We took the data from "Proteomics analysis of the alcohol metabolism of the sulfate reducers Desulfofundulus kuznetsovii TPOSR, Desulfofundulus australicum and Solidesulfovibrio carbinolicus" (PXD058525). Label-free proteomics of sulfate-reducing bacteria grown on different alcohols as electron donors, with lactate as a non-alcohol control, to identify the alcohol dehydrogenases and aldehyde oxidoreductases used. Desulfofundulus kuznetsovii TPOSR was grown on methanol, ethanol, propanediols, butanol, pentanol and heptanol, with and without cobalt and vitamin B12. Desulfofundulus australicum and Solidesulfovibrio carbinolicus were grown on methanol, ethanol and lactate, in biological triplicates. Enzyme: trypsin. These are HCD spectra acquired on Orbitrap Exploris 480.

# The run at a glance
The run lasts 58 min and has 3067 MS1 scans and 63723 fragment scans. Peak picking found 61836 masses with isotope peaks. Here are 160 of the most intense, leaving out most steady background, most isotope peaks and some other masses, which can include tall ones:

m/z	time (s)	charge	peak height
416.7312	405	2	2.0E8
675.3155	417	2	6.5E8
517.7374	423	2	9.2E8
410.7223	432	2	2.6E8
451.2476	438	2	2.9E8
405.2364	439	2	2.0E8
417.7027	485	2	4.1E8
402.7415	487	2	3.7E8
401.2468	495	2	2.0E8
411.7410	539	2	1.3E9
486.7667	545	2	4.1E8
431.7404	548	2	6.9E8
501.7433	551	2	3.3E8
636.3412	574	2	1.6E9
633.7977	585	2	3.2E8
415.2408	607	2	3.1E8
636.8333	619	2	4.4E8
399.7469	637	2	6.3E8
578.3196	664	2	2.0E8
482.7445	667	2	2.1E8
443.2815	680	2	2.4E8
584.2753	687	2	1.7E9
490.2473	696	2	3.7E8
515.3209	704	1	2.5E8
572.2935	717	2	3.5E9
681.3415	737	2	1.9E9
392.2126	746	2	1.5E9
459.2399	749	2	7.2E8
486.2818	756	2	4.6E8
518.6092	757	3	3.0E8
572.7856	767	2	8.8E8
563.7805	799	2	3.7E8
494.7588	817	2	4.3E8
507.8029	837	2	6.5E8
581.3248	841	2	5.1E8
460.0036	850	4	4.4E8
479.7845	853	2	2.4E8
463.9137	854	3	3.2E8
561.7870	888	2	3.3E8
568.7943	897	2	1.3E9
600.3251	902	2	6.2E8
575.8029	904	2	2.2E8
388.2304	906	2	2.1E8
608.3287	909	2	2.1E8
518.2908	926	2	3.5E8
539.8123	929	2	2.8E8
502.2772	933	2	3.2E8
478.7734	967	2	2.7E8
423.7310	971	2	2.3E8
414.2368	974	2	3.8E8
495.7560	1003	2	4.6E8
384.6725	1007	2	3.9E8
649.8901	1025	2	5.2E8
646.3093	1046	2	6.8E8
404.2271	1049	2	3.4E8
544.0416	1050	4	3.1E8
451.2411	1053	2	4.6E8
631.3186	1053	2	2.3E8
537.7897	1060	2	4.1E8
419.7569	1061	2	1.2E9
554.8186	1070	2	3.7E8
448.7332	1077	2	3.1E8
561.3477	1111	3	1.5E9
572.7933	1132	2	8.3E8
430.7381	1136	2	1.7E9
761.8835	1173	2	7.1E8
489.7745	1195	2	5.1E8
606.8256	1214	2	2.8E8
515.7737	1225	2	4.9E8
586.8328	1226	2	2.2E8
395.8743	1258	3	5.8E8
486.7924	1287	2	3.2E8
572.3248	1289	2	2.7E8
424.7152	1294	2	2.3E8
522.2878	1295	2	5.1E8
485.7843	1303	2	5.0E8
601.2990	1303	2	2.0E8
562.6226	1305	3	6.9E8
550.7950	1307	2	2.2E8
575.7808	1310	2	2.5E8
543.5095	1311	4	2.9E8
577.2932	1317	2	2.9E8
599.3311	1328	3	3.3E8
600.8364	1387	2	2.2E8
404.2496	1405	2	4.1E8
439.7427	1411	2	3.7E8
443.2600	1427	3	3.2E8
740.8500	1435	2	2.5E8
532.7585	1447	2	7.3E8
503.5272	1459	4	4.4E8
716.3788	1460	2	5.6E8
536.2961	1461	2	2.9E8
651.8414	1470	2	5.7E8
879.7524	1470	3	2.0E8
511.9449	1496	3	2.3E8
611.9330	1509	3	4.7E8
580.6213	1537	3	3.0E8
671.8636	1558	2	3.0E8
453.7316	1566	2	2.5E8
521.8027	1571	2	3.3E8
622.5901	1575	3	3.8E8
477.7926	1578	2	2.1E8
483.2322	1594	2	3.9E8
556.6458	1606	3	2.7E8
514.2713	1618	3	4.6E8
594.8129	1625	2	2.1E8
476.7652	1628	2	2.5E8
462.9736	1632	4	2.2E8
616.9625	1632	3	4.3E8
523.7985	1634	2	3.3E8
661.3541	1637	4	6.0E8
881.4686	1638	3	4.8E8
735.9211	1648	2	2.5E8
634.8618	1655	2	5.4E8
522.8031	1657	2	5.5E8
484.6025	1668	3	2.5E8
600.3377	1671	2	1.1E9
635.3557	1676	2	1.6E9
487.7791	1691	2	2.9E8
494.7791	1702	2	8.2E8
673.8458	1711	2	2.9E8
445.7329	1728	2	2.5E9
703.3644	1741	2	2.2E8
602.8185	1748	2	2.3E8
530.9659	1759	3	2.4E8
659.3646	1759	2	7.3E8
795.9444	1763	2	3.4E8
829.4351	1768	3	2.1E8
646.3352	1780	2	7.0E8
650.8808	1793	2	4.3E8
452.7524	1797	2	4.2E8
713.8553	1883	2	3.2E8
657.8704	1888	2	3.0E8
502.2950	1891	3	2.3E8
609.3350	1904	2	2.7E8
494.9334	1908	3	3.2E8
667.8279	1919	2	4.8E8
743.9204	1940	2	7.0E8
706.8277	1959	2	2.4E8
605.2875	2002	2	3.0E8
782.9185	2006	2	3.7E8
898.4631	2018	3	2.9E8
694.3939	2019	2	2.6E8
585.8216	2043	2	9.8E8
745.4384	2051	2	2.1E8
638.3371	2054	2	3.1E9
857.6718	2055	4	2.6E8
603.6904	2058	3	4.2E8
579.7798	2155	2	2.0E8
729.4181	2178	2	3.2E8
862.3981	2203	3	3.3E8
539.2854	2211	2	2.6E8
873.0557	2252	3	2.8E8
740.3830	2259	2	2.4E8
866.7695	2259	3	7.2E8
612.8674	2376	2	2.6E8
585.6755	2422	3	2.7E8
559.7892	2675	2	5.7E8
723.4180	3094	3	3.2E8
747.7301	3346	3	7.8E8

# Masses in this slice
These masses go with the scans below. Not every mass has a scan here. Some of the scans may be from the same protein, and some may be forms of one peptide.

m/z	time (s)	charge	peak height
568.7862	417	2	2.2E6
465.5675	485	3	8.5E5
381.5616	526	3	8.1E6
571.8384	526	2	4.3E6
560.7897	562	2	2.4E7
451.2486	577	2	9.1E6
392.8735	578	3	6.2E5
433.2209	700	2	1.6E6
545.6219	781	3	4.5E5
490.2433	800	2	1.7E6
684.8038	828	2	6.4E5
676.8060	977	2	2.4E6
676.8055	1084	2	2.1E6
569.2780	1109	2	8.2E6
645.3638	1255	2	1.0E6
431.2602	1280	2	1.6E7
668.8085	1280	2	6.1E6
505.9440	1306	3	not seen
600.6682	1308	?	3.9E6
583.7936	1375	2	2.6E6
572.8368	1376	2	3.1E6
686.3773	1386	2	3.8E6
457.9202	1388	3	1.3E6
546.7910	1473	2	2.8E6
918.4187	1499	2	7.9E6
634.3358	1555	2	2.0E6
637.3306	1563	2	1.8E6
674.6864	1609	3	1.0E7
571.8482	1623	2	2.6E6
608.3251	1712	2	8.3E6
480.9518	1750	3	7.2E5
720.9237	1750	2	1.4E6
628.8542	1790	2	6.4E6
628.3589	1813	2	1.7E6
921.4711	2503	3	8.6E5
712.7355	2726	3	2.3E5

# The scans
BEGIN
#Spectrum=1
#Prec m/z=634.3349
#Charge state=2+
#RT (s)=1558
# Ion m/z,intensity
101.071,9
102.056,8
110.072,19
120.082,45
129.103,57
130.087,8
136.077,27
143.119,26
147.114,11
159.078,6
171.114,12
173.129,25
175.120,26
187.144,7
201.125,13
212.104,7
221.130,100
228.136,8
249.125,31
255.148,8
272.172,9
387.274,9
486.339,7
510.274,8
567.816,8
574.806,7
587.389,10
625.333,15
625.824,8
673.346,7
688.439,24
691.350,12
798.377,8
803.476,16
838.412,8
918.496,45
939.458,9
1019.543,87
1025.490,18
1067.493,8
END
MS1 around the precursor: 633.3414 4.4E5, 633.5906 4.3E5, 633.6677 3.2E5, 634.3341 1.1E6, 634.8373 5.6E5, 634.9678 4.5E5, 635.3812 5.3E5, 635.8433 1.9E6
Ranked matches:
#1 TFTDDTTVVLR (confident, 99%)
Protein: Copper amine oxidase N-terminal domain-containing protein (SAMN02745218_00905, A0A1M4WRH9, Desulfofundulus australicus)
Identified fragments: imm(F) 120.082 | TV-CO internal 173.129 | y1 175.120 | TV internal 201.125 | a2 221.130 | b2 249.125 | y3 387.274 | y4 486.339 | y9^2 510.274 | y10-H2O^2 574.806 | y5 587.389 | precursor-H2O^2 625.333 | precursor-NH3^2 625.824 | y6 688.439 | y7 803.476 | y8 918.496 | y9 1019.543

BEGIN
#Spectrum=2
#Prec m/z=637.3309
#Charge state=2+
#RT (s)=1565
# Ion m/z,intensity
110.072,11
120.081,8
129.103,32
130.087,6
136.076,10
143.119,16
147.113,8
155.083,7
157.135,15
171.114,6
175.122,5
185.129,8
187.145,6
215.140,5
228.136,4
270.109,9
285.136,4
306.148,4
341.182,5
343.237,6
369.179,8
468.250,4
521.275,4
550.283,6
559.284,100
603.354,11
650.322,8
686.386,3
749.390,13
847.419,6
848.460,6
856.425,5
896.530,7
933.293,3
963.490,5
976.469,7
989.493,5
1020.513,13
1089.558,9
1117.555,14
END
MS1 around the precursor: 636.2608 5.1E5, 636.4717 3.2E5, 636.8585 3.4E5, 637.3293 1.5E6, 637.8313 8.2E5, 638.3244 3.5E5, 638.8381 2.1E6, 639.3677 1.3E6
Ranked matches:
#1 GVPGDVVEMKDK (confident, 99%)
Protein: Signal peptidase I (lepB, A0A4P6HK74, Solidesulfovibrio carbinolicus)
Identified fragments: a2 129.103 | y1-NH3 130.087 | y1 147.113 | PG internal 155.083 | PGD internal 270.109 | VPGD internal 369.179 | PGDVV internal 468.250 | y4 521.275 | y10-H2O^2 550.283 | y10^2 559.284 | y5 650.322 | y6 749.390 | y7 848.460 | y8 963.490 | y9 1020.513 | y10 1117.555

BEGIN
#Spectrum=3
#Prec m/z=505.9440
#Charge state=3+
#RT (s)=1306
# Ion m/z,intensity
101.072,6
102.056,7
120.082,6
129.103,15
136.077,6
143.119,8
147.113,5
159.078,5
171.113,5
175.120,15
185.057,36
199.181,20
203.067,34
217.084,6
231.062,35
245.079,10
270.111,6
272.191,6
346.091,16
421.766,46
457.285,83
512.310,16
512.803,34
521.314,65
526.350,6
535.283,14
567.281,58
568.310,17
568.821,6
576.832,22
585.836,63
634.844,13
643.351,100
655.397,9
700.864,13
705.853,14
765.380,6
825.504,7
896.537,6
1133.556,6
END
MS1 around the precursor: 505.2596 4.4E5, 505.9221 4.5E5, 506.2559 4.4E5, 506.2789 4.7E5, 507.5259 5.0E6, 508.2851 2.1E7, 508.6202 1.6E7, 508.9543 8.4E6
Ranked matches:
#1 IIGVPGDVVEM[Oxidation]KDK (tentative, 60%)
Protein: Signal peptidase I (lepB, A0A4P6HK74, Solidesulfovibrio carbinolicus), if the peptide is right
Identified fragments: imm(E) 102.056 | y1-H2O 129.103 | y1 147.113 | a2 199.181 | y10-CH4SO^2 535.283 | y10^2 567.281 | y6 765.380 | y10 1133.556

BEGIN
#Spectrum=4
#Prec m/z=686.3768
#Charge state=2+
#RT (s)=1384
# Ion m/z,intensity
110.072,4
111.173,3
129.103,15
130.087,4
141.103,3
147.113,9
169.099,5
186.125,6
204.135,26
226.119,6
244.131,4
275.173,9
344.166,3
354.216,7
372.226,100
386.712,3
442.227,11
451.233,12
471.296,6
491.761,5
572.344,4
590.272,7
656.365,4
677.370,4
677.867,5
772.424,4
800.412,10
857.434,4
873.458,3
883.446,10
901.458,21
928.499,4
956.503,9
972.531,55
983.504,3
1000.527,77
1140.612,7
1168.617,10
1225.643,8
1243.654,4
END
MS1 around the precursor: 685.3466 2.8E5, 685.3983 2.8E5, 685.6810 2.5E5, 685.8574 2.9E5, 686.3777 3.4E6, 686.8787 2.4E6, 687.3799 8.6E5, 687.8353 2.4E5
Ranked matches:
#1 RDNFGPITVPAGK (confident, 99%)
Protein: Signal peptidase I (lepB, A0A4P6HK74, Solidesulfovibrio carbinolicus)
Identified fragments: y1-H2O 129.103 | y1-NH3 130.087 | PA-CO internal 141.103 | y1 147.113 | PA internal 169.099 | y2-H2O 186.125 | y2 204.135 | PAG internal 226.119 | y3 275.173 | b6^2 344.166 | y4-H2O 354.216 | y4 372.226 | b8-H2O^2 442.227 | b8^2 451.233 | y5 471.296 | b9-H2O^2 491.761 | y6 572.344 | b5 590.272 | precursor-H2O^2 677.370 | precursor-NH3^2 677.867 | b7 800.412 | a8 873.458 | b8-H2O 883.446 | b8 901.458 | a9 972.531 | b9-NH3 983.504 | b9 1000.527 | b11 1168.617 | b12 1225.643

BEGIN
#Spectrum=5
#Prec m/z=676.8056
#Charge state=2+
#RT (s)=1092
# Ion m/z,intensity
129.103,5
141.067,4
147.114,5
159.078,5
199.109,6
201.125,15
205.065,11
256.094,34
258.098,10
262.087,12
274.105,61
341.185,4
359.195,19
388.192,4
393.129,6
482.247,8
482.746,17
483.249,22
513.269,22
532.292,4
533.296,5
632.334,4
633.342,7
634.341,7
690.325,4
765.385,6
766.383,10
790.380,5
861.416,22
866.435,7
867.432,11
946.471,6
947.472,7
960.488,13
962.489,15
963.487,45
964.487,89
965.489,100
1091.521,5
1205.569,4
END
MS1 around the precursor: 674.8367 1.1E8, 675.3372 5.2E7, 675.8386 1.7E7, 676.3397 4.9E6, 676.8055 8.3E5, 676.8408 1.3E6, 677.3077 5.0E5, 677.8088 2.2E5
Ranked matches:
#1 M[Oxidation]GGMVANYPGPDK (confident, 99%)
Protein: DUF3551 domain-containing protein (C3Y92_16295, A0A4P6HN83, Solidesulfovibrio carbinolicus)
Identified fragments: y1-H2O 129.103 | b2-CH4SO 141.067 | y1 147.114 | b2 205.065 | b3 262.087 | y3-H2O 341.185 | y3 359.195 | b4 393.129 | y5 513.269 | y7 790.380 | y8 861.416 | y9 960.488 | y10 1091.521 | y12 1205.569

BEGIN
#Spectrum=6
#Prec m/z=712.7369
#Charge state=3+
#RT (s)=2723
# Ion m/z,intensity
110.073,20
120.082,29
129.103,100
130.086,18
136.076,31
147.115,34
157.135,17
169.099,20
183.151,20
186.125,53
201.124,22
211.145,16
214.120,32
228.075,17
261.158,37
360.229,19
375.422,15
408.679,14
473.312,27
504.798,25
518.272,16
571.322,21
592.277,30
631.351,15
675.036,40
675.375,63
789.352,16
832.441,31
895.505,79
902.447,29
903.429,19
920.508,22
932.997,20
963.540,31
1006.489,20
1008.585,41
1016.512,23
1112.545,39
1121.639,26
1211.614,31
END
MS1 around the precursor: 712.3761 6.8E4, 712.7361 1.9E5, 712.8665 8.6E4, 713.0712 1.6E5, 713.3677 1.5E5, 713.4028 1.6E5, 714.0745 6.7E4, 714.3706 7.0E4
Ranked matches:
#1 IPSGSMLDTLLIGDHLLVNK (fairly confident, 90%)
Protein: Signal peptidase I (lepB, A0A4P6HK74, Solidesulfovibrio carbinolicus)
Identified fragments: imm(H) 110.073 | y1-H2O 129.103 | y1-NH3 130.086 | y1 147.115 | a2 183.151 | b2 211.145 | y2 261.158 | y3 360.229 | y4 473.312 | y9^2 504.798 | y19^3 675.036 | y19^3 isotope 675.375 | b16^2 832.441 | y8 895.505 | b9 902.447 | y18^2 963.540 | y9 1008.585

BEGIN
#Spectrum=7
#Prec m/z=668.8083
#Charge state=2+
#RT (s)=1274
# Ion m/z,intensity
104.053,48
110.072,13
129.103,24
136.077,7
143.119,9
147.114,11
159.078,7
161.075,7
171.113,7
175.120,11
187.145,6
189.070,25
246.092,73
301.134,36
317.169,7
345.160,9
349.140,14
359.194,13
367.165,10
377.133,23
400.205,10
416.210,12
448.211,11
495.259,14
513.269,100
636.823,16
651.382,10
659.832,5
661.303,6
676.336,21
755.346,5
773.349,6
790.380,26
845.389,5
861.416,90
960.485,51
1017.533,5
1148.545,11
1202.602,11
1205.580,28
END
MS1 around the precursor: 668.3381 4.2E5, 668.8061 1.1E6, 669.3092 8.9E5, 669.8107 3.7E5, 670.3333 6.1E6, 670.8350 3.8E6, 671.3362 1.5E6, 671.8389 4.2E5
Relative to scan 5, this peptide measures about 15.99 Da lighter. Shared peaks include that scan's y1, y3, y5, y7, y8, y9 and y12. Moved by the same mass: scan 5's b2 to 189.070, b3 to 246.092, b4 to 377.133.
Ranked matches:
#1 MGGMVANYPGPDK (confident, 99%)
Protein: DUF3551 domain-containing protein (C3Y92_16295, A0A4P6HN83, Solidesulfovibrio carbinolicus)
Identified fragments: imm(M) 104.053 | y1-H2O 129.103 | imm(Y) 136.077 | VA-CO internal 143.119 | y1 147.114 | a2 161.075 | VA internal 171.113 | b2 189.070 | b3 246.092 | GGMV internal 345.160 | a4 349.140 | y3 359.194 | PGPD internal 367.165 | b4 377.133 | y4 416.210 | y5-H2O 495.259 | y5 513.269 | y6 676.336 | y7-NH3 773.349 | y7 790.380 | y8 861.416 | y9 960.485 | y11 1148.545 | y12 1205.580

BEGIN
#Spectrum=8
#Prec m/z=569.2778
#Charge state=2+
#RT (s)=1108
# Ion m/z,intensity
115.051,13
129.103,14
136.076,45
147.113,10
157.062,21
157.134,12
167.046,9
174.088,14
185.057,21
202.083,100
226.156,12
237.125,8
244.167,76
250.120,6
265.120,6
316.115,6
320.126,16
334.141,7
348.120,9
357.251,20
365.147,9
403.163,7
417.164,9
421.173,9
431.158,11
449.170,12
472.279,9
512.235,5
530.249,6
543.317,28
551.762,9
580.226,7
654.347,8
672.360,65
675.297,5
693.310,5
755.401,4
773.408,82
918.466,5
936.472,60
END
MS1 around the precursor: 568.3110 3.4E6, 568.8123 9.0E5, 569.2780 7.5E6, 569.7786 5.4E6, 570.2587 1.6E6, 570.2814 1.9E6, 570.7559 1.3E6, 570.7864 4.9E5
Ranked matches:
#1 SNYTEADLPK (confident, 99%)
Protein: Uncharacterized protein (C3Y92_09335, A0A4P6HLH7, Solidesulfovibrio carbinolicus)
Identified fragments: y1-H2O 129.103 | imm(Y) 136.076 | y1 147.113 | a2 174.088 | b2-NH3 185.057 | b2 202.083 | y2-H2O 226.156 | YT-CO internal 237.125 | y2 244.167 | YT internal 265.120 | EAD internal 316.115 | b3-NH3 348.120 | y3 357.251 | b3 365.147 | TEAD internal 417.164 | b4-NH3 449.170 | y4 472.279 | y5 543.317 | y6-H2O 654.347 | y6 672.360 | y7-H2O 755.401 | y7 773.408 | y8-H2O 918.466 | y8 936.472

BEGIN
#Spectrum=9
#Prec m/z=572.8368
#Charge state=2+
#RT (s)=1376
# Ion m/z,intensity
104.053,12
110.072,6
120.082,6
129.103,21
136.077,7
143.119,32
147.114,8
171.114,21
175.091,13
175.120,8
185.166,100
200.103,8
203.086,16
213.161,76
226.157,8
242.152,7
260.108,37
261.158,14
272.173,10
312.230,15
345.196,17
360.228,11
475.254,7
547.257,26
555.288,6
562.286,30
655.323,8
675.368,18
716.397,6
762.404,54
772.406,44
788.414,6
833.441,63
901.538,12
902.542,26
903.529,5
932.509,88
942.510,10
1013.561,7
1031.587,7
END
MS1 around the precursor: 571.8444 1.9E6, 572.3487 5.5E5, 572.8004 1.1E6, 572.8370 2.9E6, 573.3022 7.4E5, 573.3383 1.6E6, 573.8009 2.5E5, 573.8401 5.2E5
Ranked matches:
#1 LVVASISDVNK (confident, 99%)
Protein: Copper amine oxidase N-terminal domain-containing protein (SAMN02745218_00905, A0A1M4WRH9, Desulfofundulus australicus)
Identified fragments: y1-H2O 129.103 | VA-CO internal 143.119 | y1 147.114 | VA internal 171.114 | a2 185.166 | b2 213.161 | y2 261.158 | b3 312.230 | y3 360.228 | y4 475.254 | y5 562.286 | y6 675.368 | y7 762.404 | y8 833.441 | y9 932.509 | y10-H2O 1013.561 | y10 1031.587

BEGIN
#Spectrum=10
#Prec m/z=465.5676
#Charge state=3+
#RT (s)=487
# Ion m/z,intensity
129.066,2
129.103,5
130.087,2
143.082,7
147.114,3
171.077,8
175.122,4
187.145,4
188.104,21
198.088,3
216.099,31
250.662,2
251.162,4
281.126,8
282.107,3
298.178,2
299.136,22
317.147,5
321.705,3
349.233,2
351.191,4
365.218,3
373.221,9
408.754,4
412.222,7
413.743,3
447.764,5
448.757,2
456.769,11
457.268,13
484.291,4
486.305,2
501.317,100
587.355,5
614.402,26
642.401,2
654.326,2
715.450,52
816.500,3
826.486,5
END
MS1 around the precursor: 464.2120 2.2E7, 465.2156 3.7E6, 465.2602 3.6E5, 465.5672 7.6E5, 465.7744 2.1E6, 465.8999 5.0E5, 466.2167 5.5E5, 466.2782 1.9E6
Ranked matches: no peptide assigned

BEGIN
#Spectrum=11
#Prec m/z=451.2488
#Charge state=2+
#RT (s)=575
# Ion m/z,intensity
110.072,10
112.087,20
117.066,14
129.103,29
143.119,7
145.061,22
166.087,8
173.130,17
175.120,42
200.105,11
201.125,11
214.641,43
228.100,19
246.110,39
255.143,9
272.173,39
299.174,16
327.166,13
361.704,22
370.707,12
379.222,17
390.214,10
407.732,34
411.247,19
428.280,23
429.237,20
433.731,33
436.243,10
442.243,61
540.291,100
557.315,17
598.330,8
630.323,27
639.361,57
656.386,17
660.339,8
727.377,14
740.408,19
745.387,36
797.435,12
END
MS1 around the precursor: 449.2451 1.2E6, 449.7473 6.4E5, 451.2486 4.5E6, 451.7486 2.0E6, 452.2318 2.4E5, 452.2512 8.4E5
Ranked matches:
#1 SGTVERPR (confident, 99%)
Protein: Large ribosomal subunit protein uL18 (rplR, A0A4P6HMH8, Solidesulfovibrio carbinolicus)
Identified fragments: imm(R-NH3) 112.087 | a2 117.066 | b2 145.061 | TV-CO internal 173.130 | y1 175.120 | TV internal 201.125 | b3-H2O 228.100 | b3 246.110 | y2-NH3 255.143 | y2 272.173 | b4-H2O 327.166 | y6-NH3^2 370.707 | y6^2 379.222 | y7^2 407.732 | y3-NH3 411.247 | y3 428.280 | precursor-H2O^2 442.243 | y4-NH3 540.291 | y4 557.315 | b6 630.323 | y5-NH3 639.361 | y5 656.386 | b7 727.377 | y6-NH3 740.408 | y7-NH3 797.435

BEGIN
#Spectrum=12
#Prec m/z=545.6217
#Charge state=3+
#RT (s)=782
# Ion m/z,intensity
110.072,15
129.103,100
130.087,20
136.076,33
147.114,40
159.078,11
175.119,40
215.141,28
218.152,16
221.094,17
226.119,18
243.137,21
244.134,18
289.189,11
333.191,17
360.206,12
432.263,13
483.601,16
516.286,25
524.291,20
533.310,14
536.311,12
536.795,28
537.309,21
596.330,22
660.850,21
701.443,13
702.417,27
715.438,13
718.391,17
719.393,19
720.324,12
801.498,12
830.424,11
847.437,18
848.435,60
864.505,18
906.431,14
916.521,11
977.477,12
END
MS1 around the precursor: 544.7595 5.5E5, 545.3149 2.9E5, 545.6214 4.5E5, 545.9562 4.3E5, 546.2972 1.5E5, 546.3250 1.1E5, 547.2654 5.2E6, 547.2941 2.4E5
Ranked matches:
#1 ADKEAATM[Oxidation]VGKDLAAK (fairly confident, 90%)
Protein: Large ribosomal subunit protein uL18 (rplR, A0A4P6HMH8, Solidesulfovibrio carbinolicus)
Identified fragments: y1-H2O 129.103 | y1-NH3 130.087 | y1 147.114 | a2 159.078 | y2 218.152 | y3 289.189 | y14^3 483.601 | y10-H2O^2 516.286 | precursor-CH4SO^3 524.291 | y12^2 596.330 | y13^2 660.850 | y7 702.417 | y8 801.498

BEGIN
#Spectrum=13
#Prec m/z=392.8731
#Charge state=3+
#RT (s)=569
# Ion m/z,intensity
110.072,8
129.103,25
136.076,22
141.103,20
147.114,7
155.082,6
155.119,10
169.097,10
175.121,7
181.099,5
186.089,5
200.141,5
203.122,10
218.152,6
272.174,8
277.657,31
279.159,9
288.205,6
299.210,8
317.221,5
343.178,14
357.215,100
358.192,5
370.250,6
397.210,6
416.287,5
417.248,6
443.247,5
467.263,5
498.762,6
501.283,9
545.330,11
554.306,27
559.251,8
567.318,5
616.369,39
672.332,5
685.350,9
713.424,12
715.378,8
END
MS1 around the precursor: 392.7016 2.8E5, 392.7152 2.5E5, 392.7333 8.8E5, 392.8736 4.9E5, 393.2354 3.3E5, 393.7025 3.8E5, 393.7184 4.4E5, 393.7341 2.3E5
Ranked matches:
#1 YQAVAKDEPR (tentative, 55%)
Protein: Uncharacterized protein (C3Y92_08545, A0A4P6HL54, Solidesulfovibrio carbinolicus), if the peptide is right
Identified fragments: imm(Y) 136.076 | y1 175.121 | y2 272.174 | y6^2 358.192 | y8^2 443.247 | y9-NH3^2 498.762 | y6 715.378
Likely co-fragmented peptide: APAEVVAK/2 at m/z 392.73, with y1 147.114 | b2 169.097 | y2 218.152 | y3 317.221 | y5 545.330 | b6 567.318 | y6 616.369 | y7 713.424

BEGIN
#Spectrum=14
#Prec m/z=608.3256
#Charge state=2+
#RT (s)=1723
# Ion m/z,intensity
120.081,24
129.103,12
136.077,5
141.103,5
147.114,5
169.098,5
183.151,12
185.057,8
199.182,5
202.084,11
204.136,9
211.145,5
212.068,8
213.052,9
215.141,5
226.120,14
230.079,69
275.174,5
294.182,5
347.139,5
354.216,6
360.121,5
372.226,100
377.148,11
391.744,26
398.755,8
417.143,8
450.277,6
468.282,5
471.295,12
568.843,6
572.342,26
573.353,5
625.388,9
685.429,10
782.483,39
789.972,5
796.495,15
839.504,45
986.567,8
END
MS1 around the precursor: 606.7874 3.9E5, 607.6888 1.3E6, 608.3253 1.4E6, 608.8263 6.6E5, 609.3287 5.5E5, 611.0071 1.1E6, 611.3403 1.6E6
Against scan 4, this peptide measures about 156.10 Da lighter. Recurring here: scan 4's y1, y2, y3, y4, y5 and y6.
Ranked matches:
#1 DNFGPITVPAGK (confident, 99%)
Protein: Signal peptidase I (lepB, A0A4P6HK74, Solidesulfovibrio carbinolicus)
Identified fragments: imm(F) 120.081 | y1-H2O 129.103 | PA-CO internal 141.103 | y1 147.114 | PA internal 169.098 | PI-CO internal 183.151 | a2 202.084 | y2 204.136 | PI internal 211.145 | b2-H2O 212.068 | b2-NH3 213.052 | IT internal 215.141 | PAG internal 226.120 | b2 230.079 | y3 275.174 | y4-H2O 354.216 | b3-NH3 360.121 | y4 372.226 | b3 377.148 | y8^2 391.744 | b4-NH3 417.143 | y5 471.295 | y6 572.342 | y7 685.429 | y8 782.483 | y9 839.504 | y10 986.567

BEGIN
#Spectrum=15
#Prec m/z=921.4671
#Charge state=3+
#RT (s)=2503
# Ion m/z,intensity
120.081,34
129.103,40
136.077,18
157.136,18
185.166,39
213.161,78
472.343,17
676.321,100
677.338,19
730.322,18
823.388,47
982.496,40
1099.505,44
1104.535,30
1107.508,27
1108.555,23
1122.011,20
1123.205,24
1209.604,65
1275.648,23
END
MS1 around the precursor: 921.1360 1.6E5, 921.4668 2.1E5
Ranked matches:
#1 VIMPLEDPQRGDVIVFEFPEDTSK with an M+1 precursor (fairly confident, 90%)
Protein: Signal peptidase I (lepB, A0A4P6HK74, Solidesulfovibrio carbinolicus)
Identified fragments: imm(F) 120.081 | y1-H2O 129.103 | a2 185.166 | b2 213.161 | y6 676.321 | y7 823.388 | y17^2 982.496 | y9 1099.505 | y19^2 1104.535 | y21^2 1209.604

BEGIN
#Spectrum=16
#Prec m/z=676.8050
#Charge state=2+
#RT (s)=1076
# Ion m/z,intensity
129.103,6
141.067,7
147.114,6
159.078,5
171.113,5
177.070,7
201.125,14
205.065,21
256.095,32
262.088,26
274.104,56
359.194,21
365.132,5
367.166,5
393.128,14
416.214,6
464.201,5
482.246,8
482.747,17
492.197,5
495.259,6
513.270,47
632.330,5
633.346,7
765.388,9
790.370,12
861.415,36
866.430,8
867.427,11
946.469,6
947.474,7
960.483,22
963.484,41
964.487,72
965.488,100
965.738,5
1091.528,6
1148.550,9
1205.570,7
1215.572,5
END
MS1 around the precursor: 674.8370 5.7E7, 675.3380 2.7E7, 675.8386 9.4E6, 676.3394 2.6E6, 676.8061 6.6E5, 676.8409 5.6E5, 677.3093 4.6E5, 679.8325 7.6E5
The same precursor as scan 5 and at about the same time. The peaks in common include scan 5's y1, y3, y5, y7, y8, y9, y10 and y12.
Ranked matches:
#1 M[Oxidation]GGMVANYPGPDK (confident, 99%)
Protein: DUF3551 domain-containing protein (C3Y92_16295, A0A4P6HN83, Solidesulfovibrio carbinolicus)
Identified fragments: y1-H2O 129.103 | b2-CH4SO 141.067 | y1 147.114 | a2 177.070 | b2 205.065 | b3 262.088 | y3 359.194 | a4 365.132 | PGPD internal 367.166 | b4 393.128 | y4 416.214 | a5 464.201 | b5 492.197 | y5-H2O 495.259 | y5 513.270 | y7 790.370 | y8 861.415 | y9 960.483 | y10 1091.528 | y11 1148.550 | y12 1205.570

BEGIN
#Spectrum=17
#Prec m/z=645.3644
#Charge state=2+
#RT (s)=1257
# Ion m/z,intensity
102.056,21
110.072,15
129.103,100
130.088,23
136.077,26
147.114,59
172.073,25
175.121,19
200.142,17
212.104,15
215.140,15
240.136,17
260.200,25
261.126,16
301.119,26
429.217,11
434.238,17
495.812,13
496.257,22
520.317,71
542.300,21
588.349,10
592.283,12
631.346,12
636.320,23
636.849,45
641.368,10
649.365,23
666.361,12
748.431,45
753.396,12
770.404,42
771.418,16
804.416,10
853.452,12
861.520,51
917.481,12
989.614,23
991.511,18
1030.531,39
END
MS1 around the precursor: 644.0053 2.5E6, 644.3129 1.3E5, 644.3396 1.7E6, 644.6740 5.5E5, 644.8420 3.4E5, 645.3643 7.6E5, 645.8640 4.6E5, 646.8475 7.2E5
Ranked matches:
#1 NGEKLVEPYIK (confident, 99%)
Protein: Signal peptidase I (lepB, A0A4P6HK74, Solidesulfovibrio carbinolicus)
Identified fragments: imm(E) 102.056 | y1-H2O 129.103 | y1-NH3 130.088 | imm(Y) 136.077 | y1 147.114 | b2 172.073 | y2 260.200 | PY internal 261.126 | b3 301.119 | b4 429.217 | b8^2 434.238 | y4 520.317 | b5 542.300 | y10^2 588.349 | y5-H2O 631.346 | precursor-NH3^2 636.849 | b6 641.368 | y5 649.365 | y6 748.431 | b7-NH3 753.396 | b7 770.404 | y7 861.520 | y8 989.614 | b9 1030.531

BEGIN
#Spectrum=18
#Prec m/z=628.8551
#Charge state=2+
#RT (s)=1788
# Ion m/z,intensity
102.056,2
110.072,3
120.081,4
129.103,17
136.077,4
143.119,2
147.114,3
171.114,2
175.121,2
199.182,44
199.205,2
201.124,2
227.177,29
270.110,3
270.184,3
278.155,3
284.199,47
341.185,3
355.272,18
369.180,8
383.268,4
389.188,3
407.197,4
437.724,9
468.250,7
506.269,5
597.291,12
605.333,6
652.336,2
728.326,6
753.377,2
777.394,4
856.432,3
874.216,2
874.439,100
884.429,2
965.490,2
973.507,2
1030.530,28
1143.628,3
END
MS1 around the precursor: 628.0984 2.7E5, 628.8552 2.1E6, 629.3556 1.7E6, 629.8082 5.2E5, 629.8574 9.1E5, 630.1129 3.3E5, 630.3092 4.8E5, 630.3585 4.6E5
Ranked matches:
#1 IIGVPGDVVEMK (confident, 99%)
Protein: Signal peptidase I (lepB, A0A4P6HK74, Solidesulfovibrio carbinolicus)
Identified fragments: imm(E) 102.056 | y1-H2O 129.103 | IG-CO internal 143.119 | y1 147.114 | IG internal 171.114 | a2 199.182 | b2 227.177 | PGD internal 270.110 | IGV internal 270.184 | y2 278.155 | b3 284.199 | a4 355.272 | VPGD internal 369.180 | b4 383.268 | y3-H2O 389.188 | y3 407.197 | y8^2 437.724 | PGDVV internal 468.250 | y4 506.269 | PGDVVE internal 597.291 | y5 605.333 | y7 777.394 | y8-H2O 856.432 | y8 874.439 | y9 973.507 | y10 1030.530

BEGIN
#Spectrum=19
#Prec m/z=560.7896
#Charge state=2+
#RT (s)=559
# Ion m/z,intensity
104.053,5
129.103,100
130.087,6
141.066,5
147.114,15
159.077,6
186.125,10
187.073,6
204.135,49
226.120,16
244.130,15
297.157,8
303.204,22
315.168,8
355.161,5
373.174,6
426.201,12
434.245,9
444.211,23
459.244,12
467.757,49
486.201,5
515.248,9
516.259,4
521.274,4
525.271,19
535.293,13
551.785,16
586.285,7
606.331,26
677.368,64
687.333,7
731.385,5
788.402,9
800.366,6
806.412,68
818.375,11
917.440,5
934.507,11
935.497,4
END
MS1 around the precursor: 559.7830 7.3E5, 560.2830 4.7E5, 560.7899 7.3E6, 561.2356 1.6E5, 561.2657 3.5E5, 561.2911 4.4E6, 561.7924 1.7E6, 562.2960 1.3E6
Ranked matches:
#1 ADKEAATMVGK (confident, 99%)
Protein: Large ribosomal subunit protein uL18 (rplR, A0A4P6HMH8, Solidesulfovibrio carbinolicus)
Identified fragments: imm(M) 104.053 | y1-H2O 129.103 | y1-NH3 130.087 | y1 147.114 | a2 159.077 | y2-H2O 186.125 | b2 187.073 | y2 204.135 | DK internal 244.130 | b3-H2O 297.157 | y3 303.204 | b3 315.168 | DKE-H2O internal 355.161 | DKE internal 373.174 | b4-H2O 426.201 | y4 434.245 | b4 444.211 | y9-NH3^2 459.244 | y9^2 467.757 | b5 515.248 | y10^2 525.271 | y5 535.293 | precursor-H2O^2 551.785 | b6 586.285 | y6 606.331 | y7 677.368 | b7 687.333 | y8-H2O 788.402 | b8-H2O 800.366 | y8 806.412 | b8 818.375 | b9 917.440 | y9 934.507

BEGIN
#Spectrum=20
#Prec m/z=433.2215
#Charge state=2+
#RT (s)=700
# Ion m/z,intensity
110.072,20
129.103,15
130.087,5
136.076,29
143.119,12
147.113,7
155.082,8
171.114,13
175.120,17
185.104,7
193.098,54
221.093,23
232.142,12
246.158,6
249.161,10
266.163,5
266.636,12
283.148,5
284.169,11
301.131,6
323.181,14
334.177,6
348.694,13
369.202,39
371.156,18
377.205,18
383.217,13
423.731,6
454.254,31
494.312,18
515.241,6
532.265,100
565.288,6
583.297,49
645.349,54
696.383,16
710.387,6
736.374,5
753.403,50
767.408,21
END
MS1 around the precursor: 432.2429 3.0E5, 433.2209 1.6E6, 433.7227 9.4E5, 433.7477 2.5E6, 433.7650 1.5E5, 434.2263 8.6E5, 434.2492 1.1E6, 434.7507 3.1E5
Ranked matches:
#1 GYIYHGR (fairly confident, 95%)
Protein: Large ribosomal subunit protein uL18 (rplR, A0A4P6HMH8, Solidesulfovibrio carbinolicus)
Identified fragments: imm(H) 110.072 | imm(Y) 136.076 | y1 175.120 | a2 193.098 | b2 221.093 | y2 232.142 | y4^2 266.636 | YH internal 301.131 | y5^2 323.181 | b3 334.177 | y3 369.202 | y4-NH3 515.241 | y4 532.265 | y5 645.349

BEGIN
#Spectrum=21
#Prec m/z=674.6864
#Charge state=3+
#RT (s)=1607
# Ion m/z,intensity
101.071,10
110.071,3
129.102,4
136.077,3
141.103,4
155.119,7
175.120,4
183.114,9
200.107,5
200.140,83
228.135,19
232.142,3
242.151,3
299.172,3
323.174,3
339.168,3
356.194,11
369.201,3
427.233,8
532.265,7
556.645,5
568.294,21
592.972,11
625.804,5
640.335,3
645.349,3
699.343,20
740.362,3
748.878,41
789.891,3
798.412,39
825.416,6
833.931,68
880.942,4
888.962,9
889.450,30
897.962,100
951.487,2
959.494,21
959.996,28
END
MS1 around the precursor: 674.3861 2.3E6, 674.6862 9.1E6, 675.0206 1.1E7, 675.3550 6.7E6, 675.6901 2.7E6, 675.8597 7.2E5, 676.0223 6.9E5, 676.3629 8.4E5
Against scan 20, the neutral mass is about 1156.61 Da heavier. The peaks in common include scan 20's y1, y2, y3, y4 and y5.
Ranked matches:
#1 NIQAVVFDRNGYIYHGR (confident, 99%)
Protein: Large ribosomal subunit protein uL18 (rplR, A0A4P6HMH8, Solidesulfovibrio carbinolicus)
Identified fragments: imm(Q) 101.071 | imm(H) 110.071 | imm(Y) 136.077 | y1 175.120 | a2 200.140 | b2 228.135 | y2 232.142 | IQ internal 242.151 | QAV internal 299.172 | b3-NH3 339.168 | b3 356.194 | y3 369.201 | b4 427.233 | y4 532.265 | y9^2 568.294 | y10^2 625.804 | y5 645.349 | y11^2 699.343 | y12-NH3^2 740.362 | y12^2 748.878 | y13-NH3^2 789.891 | y13^2 798.412 | y14-NH3^2 825.416 | y14^2 833.931 | y15-H2O^2 888.962 | y15-NH3^2 889.450 | y15^2 897.962

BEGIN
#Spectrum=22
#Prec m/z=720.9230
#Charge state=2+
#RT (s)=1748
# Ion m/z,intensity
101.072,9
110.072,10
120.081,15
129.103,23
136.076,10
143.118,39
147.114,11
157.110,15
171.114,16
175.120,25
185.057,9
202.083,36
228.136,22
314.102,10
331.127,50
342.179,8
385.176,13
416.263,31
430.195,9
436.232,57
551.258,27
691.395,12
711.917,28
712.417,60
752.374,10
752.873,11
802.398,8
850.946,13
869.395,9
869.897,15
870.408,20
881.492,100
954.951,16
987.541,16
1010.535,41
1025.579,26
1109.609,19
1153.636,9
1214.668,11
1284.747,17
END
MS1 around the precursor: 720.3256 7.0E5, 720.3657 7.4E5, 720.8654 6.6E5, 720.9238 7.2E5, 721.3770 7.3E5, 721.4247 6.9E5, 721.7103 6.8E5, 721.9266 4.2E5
Ranked matches:
#1 RPLVFLSPDQIR (fairly confident, 90%)
Protein: Uncharacterized protein (C3Y92_08545, A0A4P6HL54, Solidesulfovibrio carbinolicus)
Identified fragments: imm(Q) 101.072 | imm(F) 120.081 | y1-H2O 157.110 | y1 175.120 | y3 416.263 | precursor-H2O^2 711.917 | precursor-NH3^2 712.417 | b9 1025.579 | b10 1153.636 | y11 1284.747
Likely co-fragmented peptide: SNEVEPGYLYIR/2 at m/z 720.37, with b2 202.083 | b3 331.127 | b4 430.195 | y7 881.492 | y8 1010.535 | y9 1109.609

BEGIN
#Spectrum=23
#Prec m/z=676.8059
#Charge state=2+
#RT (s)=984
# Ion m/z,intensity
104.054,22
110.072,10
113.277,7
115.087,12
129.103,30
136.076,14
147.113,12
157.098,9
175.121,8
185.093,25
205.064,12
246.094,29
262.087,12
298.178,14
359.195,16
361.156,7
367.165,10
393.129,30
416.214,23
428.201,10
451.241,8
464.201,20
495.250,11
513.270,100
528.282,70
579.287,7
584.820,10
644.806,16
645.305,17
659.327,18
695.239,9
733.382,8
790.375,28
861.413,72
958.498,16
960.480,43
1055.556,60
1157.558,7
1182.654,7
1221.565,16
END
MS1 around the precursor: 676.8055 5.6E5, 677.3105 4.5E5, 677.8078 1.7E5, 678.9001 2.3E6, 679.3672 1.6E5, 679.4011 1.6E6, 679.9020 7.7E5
Same precursor as scan 5, but 2 min earlier. Recurring here: scan 5's b3, b4, y1, y3, y5, y7, y8 and y9.
Ranked matches:
#1 M[Oxidation]GGMVANYPGPDK (leaning, 80%)
#2 MGGM[Oxidation]VANYPGPDK (doubtful, 15%)
The peaks do not settle the modification site.
Protein: DUF3551 domain-containing protein (C3Y92_16295, A0A4P6HN83, Solidesulfovibrio carbinolicus)
Identified fragments under the best match: imm(M) 104.054 | y1-H2O 129.103 | imm(Y) 136.076 | y1 147.113 | b2 205.064 | b3 262.087 | y3 359.195 | PGPD internal 367.165 | b4 393.129 | y4 416.214 | b5-CH4SO 428.201 | y5-H2O 495.250 | y5 513.270 | precursor-CH4SO^2 644.806 | precursor-CH4SO^2 isotope 645.305 | y7 790.375 | y8 861.413 | y9 960.480

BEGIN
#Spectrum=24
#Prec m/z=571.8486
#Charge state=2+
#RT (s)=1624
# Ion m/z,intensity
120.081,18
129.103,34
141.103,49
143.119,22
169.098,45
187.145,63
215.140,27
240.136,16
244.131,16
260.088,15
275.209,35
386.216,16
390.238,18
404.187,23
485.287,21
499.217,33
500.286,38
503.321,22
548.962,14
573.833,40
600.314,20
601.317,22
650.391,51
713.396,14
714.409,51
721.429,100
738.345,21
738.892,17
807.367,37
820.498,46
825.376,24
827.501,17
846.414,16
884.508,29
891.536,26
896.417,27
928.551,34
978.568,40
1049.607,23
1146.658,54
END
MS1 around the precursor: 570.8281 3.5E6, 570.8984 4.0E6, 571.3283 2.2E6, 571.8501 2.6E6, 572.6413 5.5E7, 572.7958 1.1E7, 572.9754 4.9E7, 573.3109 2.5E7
Ranked matches:
#1 TITLTLPANAK (fairly confident, 90%)
Protein: Copper amine oxidase N-terminal domain-containing protein (SAMN02745218_00905, A0A1M4WRH9, Desulfofundulus australicus)
Identified fragments: y1-H2O 129.103 | a2 187.145 | b2 215.140 | y5 500.286 | y8 827.501 | y9 928.551 | b10-H2O 978.568
Likely co-fragmented peptide: APASGDAPASAVAFLDKK/3 at m/z 572.64, with b2 169.098 | b3 240.136 | y2 275.209 | y3 390.238 | b6 499.217 | y4 503.321 | y5 650.391 | y6 721.429 | b9 738.345 | y7 820.498 | b10 825.376 | y8 891.536 | b11 896.417 | y10 1049.607 | y11 1146.658

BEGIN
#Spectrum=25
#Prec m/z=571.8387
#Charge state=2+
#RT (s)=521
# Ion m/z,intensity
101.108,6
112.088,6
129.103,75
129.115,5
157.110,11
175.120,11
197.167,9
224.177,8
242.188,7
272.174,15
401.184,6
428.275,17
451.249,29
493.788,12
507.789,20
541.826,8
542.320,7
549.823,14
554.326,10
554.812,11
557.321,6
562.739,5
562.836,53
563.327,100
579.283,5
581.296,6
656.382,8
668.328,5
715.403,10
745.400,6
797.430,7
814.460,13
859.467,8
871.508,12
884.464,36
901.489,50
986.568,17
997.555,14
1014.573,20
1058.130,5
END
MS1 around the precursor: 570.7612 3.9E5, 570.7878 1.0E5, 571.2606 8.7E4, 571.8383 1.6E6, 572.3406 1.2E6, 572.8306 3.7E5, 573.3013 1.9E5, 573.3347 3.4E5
Compared with scan 11, this peptide measures about 241.18 Da heavier. The peaks in common include scan 11's y1, y2, y3, y4 and y5. Shifted by that mass: scan 11's b6 to 871.508 (b8 here).
Ranked matches:
#1 KLSGTVERPR (confident, 99%)
Protein: Large ribosomal subunit protein uL18 (rplR, A0A4P6HMH8, Solidesulfovibrio carbinolicus)
Identified fragments: a1 101.108 | imm(R-NH3) 112.088 | imm(R) 129.115 | y1-H2O 157.110 | y1 175.120 | b2-H2O 224.177 | b2 242.188 | y2 272.174 | y3 428.275 | y8^2 451.249 | y9^2 507.789 | y4 557.321 | precursor-H2O^2 562.836 | precursor-NH3^2 563.327 | y5 656.382 | b7 715.403 | y7-NH3 797.430 | y7 814.460 | b8 871.508 | y8-NH3 884.464 | y8 901.489 | y9-NH3 997.555 | y9 1014.573

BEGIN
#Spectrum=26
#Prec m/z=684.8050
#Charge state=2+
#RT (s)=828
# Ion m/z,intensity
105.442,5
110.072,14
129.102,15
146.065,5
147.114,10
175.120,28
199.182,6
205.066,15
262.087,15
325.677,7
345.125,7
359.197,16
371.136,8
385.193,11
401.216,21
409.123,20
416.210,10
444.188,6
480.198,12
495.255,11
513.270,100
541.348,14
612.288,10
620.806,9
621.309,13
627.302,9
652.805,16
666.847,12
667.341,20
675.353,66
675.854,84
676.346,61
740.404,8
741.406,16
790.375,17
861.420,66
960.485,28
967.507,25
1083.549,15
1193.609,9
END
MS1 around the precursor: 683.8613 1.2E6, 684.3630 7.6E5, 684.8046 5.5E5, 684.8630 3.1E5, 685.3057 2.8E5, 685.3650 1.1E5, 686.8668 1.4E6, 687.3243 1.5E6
Against scan 5, the neutral mass is about 16.00 Da heavier. Recurring here: scan 5's b2, b3, y1, y3, y5, y7, y8 and y9. Moved by the same mass: that scan's b4 to 409.123.
Ranked matches:
#1 M[Oxidation]GGM[Oxidation]VANYPGPDK (confident, 99%)
Protein: DUF3551 domain-containing protein (C3Y92_16295, A0A4P6HN83, Solidesulfovibrio carbinolicus)
Identified fragments: y1-H2O 129.102 | y1 147.114 | b2 205.066 | b3 262.087 | b4-CH4SO 345.125 | y3 359.197 | b4 409.123 | y5-H2O 495.255 | y5 513.270 | precursor-CH4SO^2 652.805 | y7 790.375 | y8 861.420 | y9 960.485

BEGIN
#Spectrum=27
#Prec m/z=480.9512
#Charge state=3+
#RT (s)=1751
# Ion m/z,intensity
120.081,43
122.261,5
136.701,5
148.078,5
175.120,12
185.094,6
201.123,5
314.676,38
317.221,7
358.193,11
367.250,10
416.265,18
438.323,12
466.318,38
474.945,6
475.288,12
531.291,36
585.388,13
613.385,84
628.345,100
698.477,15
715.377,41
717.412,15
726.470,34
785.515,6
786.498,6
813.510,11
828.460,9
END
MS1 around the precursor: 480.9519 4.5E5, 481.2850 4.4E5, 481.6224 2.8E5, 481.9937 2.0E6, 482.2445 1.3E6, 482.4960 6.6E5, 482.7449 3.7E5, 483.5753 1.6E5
Ranked matches:
#1 RPLVFLSPDQIR (confident, 99%)
Protein: Uncharacterized protein (C3Y92_08545, A0A4P6HL54, Solidesulfovibrio carbinolicus)
Identified fragments: imm(F) 120.081 | y1 175.120 | SP internal 185.094 | LS internal 201.123 | y5^2 314.676 | y6^2 358.193 | b3 367.250 | y3 416.265 | a4 438.323 | b4 466.318 | precursor-H2O^3 474.945 | y4 531.291 | a5 585.388 | b5 613.385 | y5 628.345 | a6 698.477 | y6 715.377 | b6 726.470 | b7 813.510 | y7 828.460

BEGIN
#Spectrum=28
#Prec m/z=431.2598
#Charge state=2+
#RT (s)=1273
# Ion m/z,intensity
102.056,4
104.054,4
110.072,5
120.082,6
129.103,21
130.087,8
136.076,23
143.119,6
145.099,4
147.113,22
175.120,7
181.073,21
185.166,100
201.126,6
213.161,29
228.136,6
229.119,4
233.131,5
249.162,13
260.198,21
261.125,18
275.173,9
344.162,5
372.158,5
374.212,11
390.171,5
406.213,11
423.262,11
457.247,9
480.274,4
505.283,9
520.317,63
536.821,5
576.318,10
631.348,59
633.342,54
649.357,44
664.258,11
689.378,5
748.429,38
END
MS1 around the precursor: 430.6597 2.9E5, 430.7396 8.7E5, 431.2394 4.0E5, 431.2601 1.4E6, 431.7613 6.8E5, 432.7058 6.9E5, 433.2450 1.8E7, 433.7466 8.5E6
Against scan 17, the neutral mass is about 428.21 Da lighter. The peaks in common include that scan's y1, y2, y4, y5 and y6. Shifted by that mass: scan 17's b6 to 213.161 (b2 here).
Ranked matches:
#1 LVEPYIK (confident, 99%)
Protein: Signal peptidase I (lepB, A0A4P6HK74, Solidesulfovibrio carbinolicus)
Identified fragments: imm(E) 102.056 | y1-H2O 129.103 | y1-NH3 130.087 | imm(Y) 136.076 | y1 147.113 | a2 185.166 | VE-CO internal 201.126 | b2 213.161 | VE internal 229.119 | PY-CO internal 233.131 | y2 260.198 | PY internal 261.125 | EPY-H2O internal 372.158 | PYI internal 374.212 | EPY internal 390.171 | y3 423.262 | y4 520.317 | y5-H2O 631.348 | y5 649.357 | y6 748.429
Likely co-fragmented peptide: GGLGAVMGAK/2 at m/z 430.74, with b3 228.136 | y3 275.173 | y4 406.213 | y5 505.283 | y6 576.318 | y7 633.342

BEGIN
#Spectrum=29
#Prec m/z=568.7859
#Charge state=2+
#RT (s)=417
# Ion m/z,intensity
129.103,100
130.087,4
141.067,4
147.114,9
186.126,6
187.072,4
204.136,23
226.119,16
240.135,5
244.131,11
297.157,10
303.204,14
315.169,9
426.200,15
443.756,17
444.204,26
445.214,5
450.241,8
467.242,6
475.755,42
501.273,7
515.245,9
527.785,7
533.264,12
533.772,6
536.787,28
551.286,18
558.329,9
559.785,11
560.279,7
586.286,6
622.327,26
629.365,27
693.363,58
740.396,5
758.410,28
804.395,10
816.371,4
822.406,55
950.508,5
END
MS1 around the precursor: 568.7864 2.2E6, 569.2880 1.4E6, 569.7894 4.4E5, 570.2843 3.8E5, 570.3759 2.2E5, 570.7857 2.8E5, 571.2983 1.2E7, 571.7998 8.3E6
Compared with scan 19, this peptide measures about 15.99 Da heavier. The peaks in common include scan 19's b2, b3, b5, b6, y1, y2 and y3. Moved by the same mass: scan 19's y4 to 450.241, y5 to 551.286, y6 to 622.327, y7 to 693.363, y8 to 822.406.
Ranked matches:
#1 ADKEAATM[Oxidation]VGK (confident, 99%)
Protein: Large ribosomal subunit protein uL18 (rplR, A0A4P6HMH8, Solidesulfovibrio carbinolicus)
Identified fragments: y1-H2O 129.103 | y1-NH3 130.087 | y1 147.114 | y2-H2O 186.126 | b2 187.072 | y2 204.136 | DK internal 244.131 | b3-H2O 297.157 | y3 303.204 | b3 315.169 | b4-H2O 426.200 | y9-CH4SO^2 443.756 | y4 450.241 | y9-NH3^2 467.242 | y9^2 475.755 | y10-CH4SO^2 501.273 | b5 515.245 | y10^2 533.264 | precursor-CH4SO^2 536.787 | y5 551.286 | y6-CH4SO 558.329 | precursor-H2O^2 559.785 | precursor-NH3^2 560.279 | b6 586.286 | y6 622.327 | y7-CH4SO 629.365 | y7 693.363 | y8-CH4SO 758.410 | y8-H2O 804.395 | y8 822.406 | y9 950.508

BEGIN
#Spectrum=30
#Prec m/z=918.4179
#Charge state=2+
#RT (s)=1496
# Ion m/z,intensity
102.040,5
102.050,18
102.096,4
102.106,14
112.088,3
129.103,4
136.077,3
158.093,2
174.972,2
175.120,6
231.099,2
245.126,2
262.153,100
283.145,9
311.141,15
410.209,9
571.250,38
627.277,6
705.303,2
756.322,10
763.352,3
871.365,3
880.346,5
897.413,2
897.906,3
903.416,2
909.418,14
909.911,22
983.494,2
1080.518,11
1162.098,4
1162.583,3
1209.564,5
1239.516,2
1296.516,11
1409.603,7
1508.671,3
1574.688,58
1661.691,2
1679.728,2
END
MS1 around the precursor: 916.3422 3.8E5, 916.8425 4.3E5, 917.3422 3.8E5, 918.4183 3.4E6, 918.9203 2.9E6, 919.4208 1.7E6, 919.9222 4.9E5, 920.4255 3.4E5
Ranked matches:
#1 YFVLGDNRDESYDSR (confident, 99%)
Protein: Signal peptidase I (lepB, A0A4P6HK74, Solidesulfovibrio carbinolicus)
Identified fragments: imm(R-NH3) 112.088 | imm(Y) 136.077 | y1-NH3 158.093 | y1 175.120 | y2-NH3 245.126 | y2 262.153 | a2 283.145 | b2 311.141 | b3 410.209 | y9^2 571.250 | y5 627.277 | y12-NH3^2 705.303 | y6 756.322 | y13^2 763.352 | precursor-H2O^2 909.418 | precursor-NH3^2 909.911 | b9 1080.518 | b10 1209.564 | y11-NH3 1296.516 | y12-NH3 1409.603 | y13-NH3 1508.671 | b13 1574.688

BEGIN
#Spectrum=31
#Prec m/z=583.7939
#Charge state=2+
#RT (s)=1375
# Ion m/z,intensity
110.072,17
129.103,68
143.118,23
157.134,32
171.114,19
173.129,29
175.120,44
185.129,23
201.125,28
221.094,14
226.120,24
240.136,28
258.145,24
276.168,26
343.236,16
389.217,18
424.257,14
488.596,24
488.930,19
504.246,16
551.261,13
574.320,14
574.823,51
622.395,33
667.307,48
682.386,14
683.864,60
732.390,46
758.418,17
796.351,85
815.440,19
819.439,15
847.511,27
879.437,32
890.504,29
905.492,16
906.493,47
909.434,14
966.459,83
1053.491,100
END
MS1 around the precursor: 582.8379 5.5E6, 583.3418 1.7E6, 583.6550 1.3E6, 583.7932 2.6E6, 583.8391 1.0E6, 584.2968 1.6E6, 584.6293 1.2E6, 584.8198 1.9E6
Ranked matches:
#1 ISGIEYDVDR (confident, 99%)
Protein: Copper amine oxidase N-terminal domain-containing protein (SAMN02745218_00905, A0A1M4WRH9, Desulfofundulus australicus)
Identified fragments: GI-CO internal 143.118 | GI internal 171.114 | a2 173.129 | y1 175.120 | b2 201.125 | b3-H2O 240.136 | b3 258.145 | y3 389.217 | y4 504.246 | y5 667.307 | y6 796.351 | y7 909.434 | y8 966.459 | y9 1053.491

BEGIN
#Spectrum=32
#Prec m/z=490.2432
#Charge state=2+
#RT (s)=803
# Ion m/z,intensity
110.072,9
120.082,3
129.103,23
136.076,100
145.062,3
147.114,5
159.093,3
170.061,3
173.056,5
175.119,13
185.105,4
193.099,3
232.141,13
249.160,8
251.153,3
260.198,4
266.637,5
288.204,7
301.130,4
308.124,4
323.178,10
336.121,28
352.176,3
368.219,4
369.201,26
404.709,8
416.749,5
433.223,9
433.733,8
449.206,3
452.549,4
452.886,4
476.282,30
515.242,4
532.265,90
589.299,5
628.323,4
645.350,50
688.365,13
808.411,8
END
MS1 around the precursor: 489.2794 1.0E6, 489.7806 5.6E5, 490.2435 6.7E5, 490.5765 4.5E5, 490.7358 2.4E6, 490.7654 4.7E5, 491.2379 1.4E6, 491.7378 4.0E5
Relative to scan 20, this peptide measures about 114.04 Da heavier. Shared peaks include scan 20's y1, y2, y3, y4, y4^2, y5 and y5^2.
Ranked matches:
#1 NGYIYHGR (confident, 99%)
Protein: Large ribosomal subunit protein uL18 (rplR, A0A4P6HMH8, Solidesulfovibrio carbinolicus)
Identified fragments: imm(H) 110.072 | imm(Y) 136.076 | y1 175.119 | y2 232.141 | y4^2 266.637 | YH internal 301.130 | y5^2 323.178 | y3-NH3 352.176 | y3 369.201 | y6^2 404.709 | y7^2 433.223 | y4-NH3 515.242 | y4 532.265 | y5-NH3 628.323 | y5 645.350 | y6 808.411

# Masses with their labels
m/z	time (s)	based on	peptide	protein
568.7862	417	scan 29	ADKEAATM[Oxidation]VGK	rplR
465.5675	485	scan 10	unassigned	-
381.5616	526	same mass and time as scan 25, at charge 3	KLSGTVERPR	rplR
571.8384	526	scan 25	KLSGTVERPR	rplR
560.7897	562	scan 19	ADKEAATMVGK	rplR
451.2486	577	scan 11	SGTVERPR	rplR
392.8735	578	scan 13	YQAVAKDEPR (uncertain)	Uncharacterized protein (A0A4P6HL54), if the peptide is right
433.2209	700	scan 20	GYIYHGR	rplR
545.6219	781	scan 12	ADKEAATM[Oxidation]VGKDLAAK	rplR
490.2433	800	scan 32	NGYIYHGR	rplR
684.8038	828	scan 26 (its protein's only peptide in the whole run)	M[Oxidation]GGM[Oxidation]VANYPGPDK	DUF3551 domain-containing protein (A0A4P6HN83) (rests on one peptide)
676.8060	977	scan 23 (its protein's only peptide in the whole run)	M[Oxidation]GGMVANYPGPDK (site uncertain)	DUF3551 domain-containing protein (A0A4P6HN83) (rests on one peptide)
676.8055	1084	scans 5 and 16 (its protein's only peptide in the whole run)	M[Oxidation]GGMVANYPGPDK	DUF3551 domain-containing protein (A0A4P6HN83) (rests on one peptide)
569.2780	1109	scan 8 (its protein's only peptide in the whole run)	SNYTEADLPK	Uncharacterized protein (A0A4P6HLH7) (rests on one peptide)
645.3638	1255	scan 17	NGEKLVEPYIK	lepB
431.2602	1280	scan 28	LVEPYIK	lepB
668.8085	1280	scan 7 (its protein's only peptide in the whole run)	MGGMVANYPGPDK	DUF3551 domain-containing protein (A0A4P6HN83) (rests on one peptide)
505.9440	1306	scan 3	IIGVPGDVVEM[Oxidation]KDK (uncertain)	lepB, if the peptide is right
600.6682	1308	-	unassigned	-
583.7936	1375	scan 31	ISGIEYDVDR	Copper amine oxidase N-terminal domain-containing protein (A0A1M4WRH9)
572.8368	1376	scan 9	LVVASISDVNK	Copper amine oxidase N-terminal domain-containing protein (A0A1M4WRH9)
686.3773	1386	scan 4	RDNFGPITVPAGK	lepB
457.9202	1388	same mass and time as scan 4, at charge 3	RDNFGPITVPAGK	lepB
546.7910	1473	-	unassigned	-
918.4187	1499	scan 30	YFVLGDNRDESYDSR	lepB
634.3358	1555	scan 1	TFTDDTTVVLR	Copper amine oxidase N-terminal domain-containing protein (A0A1M4WRH9)
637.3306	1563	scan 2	GVPGDVVEMKDK	lepB
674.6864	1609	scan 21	NIQAVVFDRNGYIYHGR	rplR
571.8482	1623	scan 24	TITLTLPANAK	Copper amine oxidase N-terminal domain-containing protein (A0A1M4WRH9)
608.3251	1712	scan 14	DNFGPITVPAGK	lepB
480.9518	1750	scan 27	RPLVFLSPDQIR	Uncharacterized protein (A0A4P6HL54)
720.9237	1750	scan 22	RPLVFLSPDQIR	Uncharacterized protein (A0A4P6HL54)
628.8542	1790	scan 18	IIGVPGDVVEMK	lepB
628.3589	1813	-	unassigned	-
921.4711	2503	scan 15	VIMPLEDPQRGDVIVFEFPEDTSK with an M+1 precursor	lepB
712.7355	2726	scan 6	IPSGSMLDTLLIGDHLLVNK	lepB

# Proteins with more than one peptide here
- Scans 1, 9, 24 and 31: 4 peptides of Copper amine oxidase N-terminal domain-containing protein (SAMN02745218_00905, A0A1M4WRH9, Desulfofundulus australicus). These scans cover residues 128-138, 199-209, 361-371 and 553-562 of its 771 residues.
- Scans 2, 4, 6, 14, 15, 17, 18, 28 and 30: 9 peptides of Signal peptidase I (lepB, A0A4P6HK74, Solidesulfovibrio carbinolicus). These scans cover residues 36-55, 68-91, 97-110, 115-125 and 135-162 of its 199 residues. Scan 3 may belong here too.
- Scans 11, 12, 19, 20, 21, 25, 29 and 32: 7 peptides of Large ribosomal subunit protein uL18 (rplR, A0A4P6HMH8, Solidesulfovibrio carbinolicus). These scans cover residues 19-28, 68-83 and 88-104 of its 119 residues.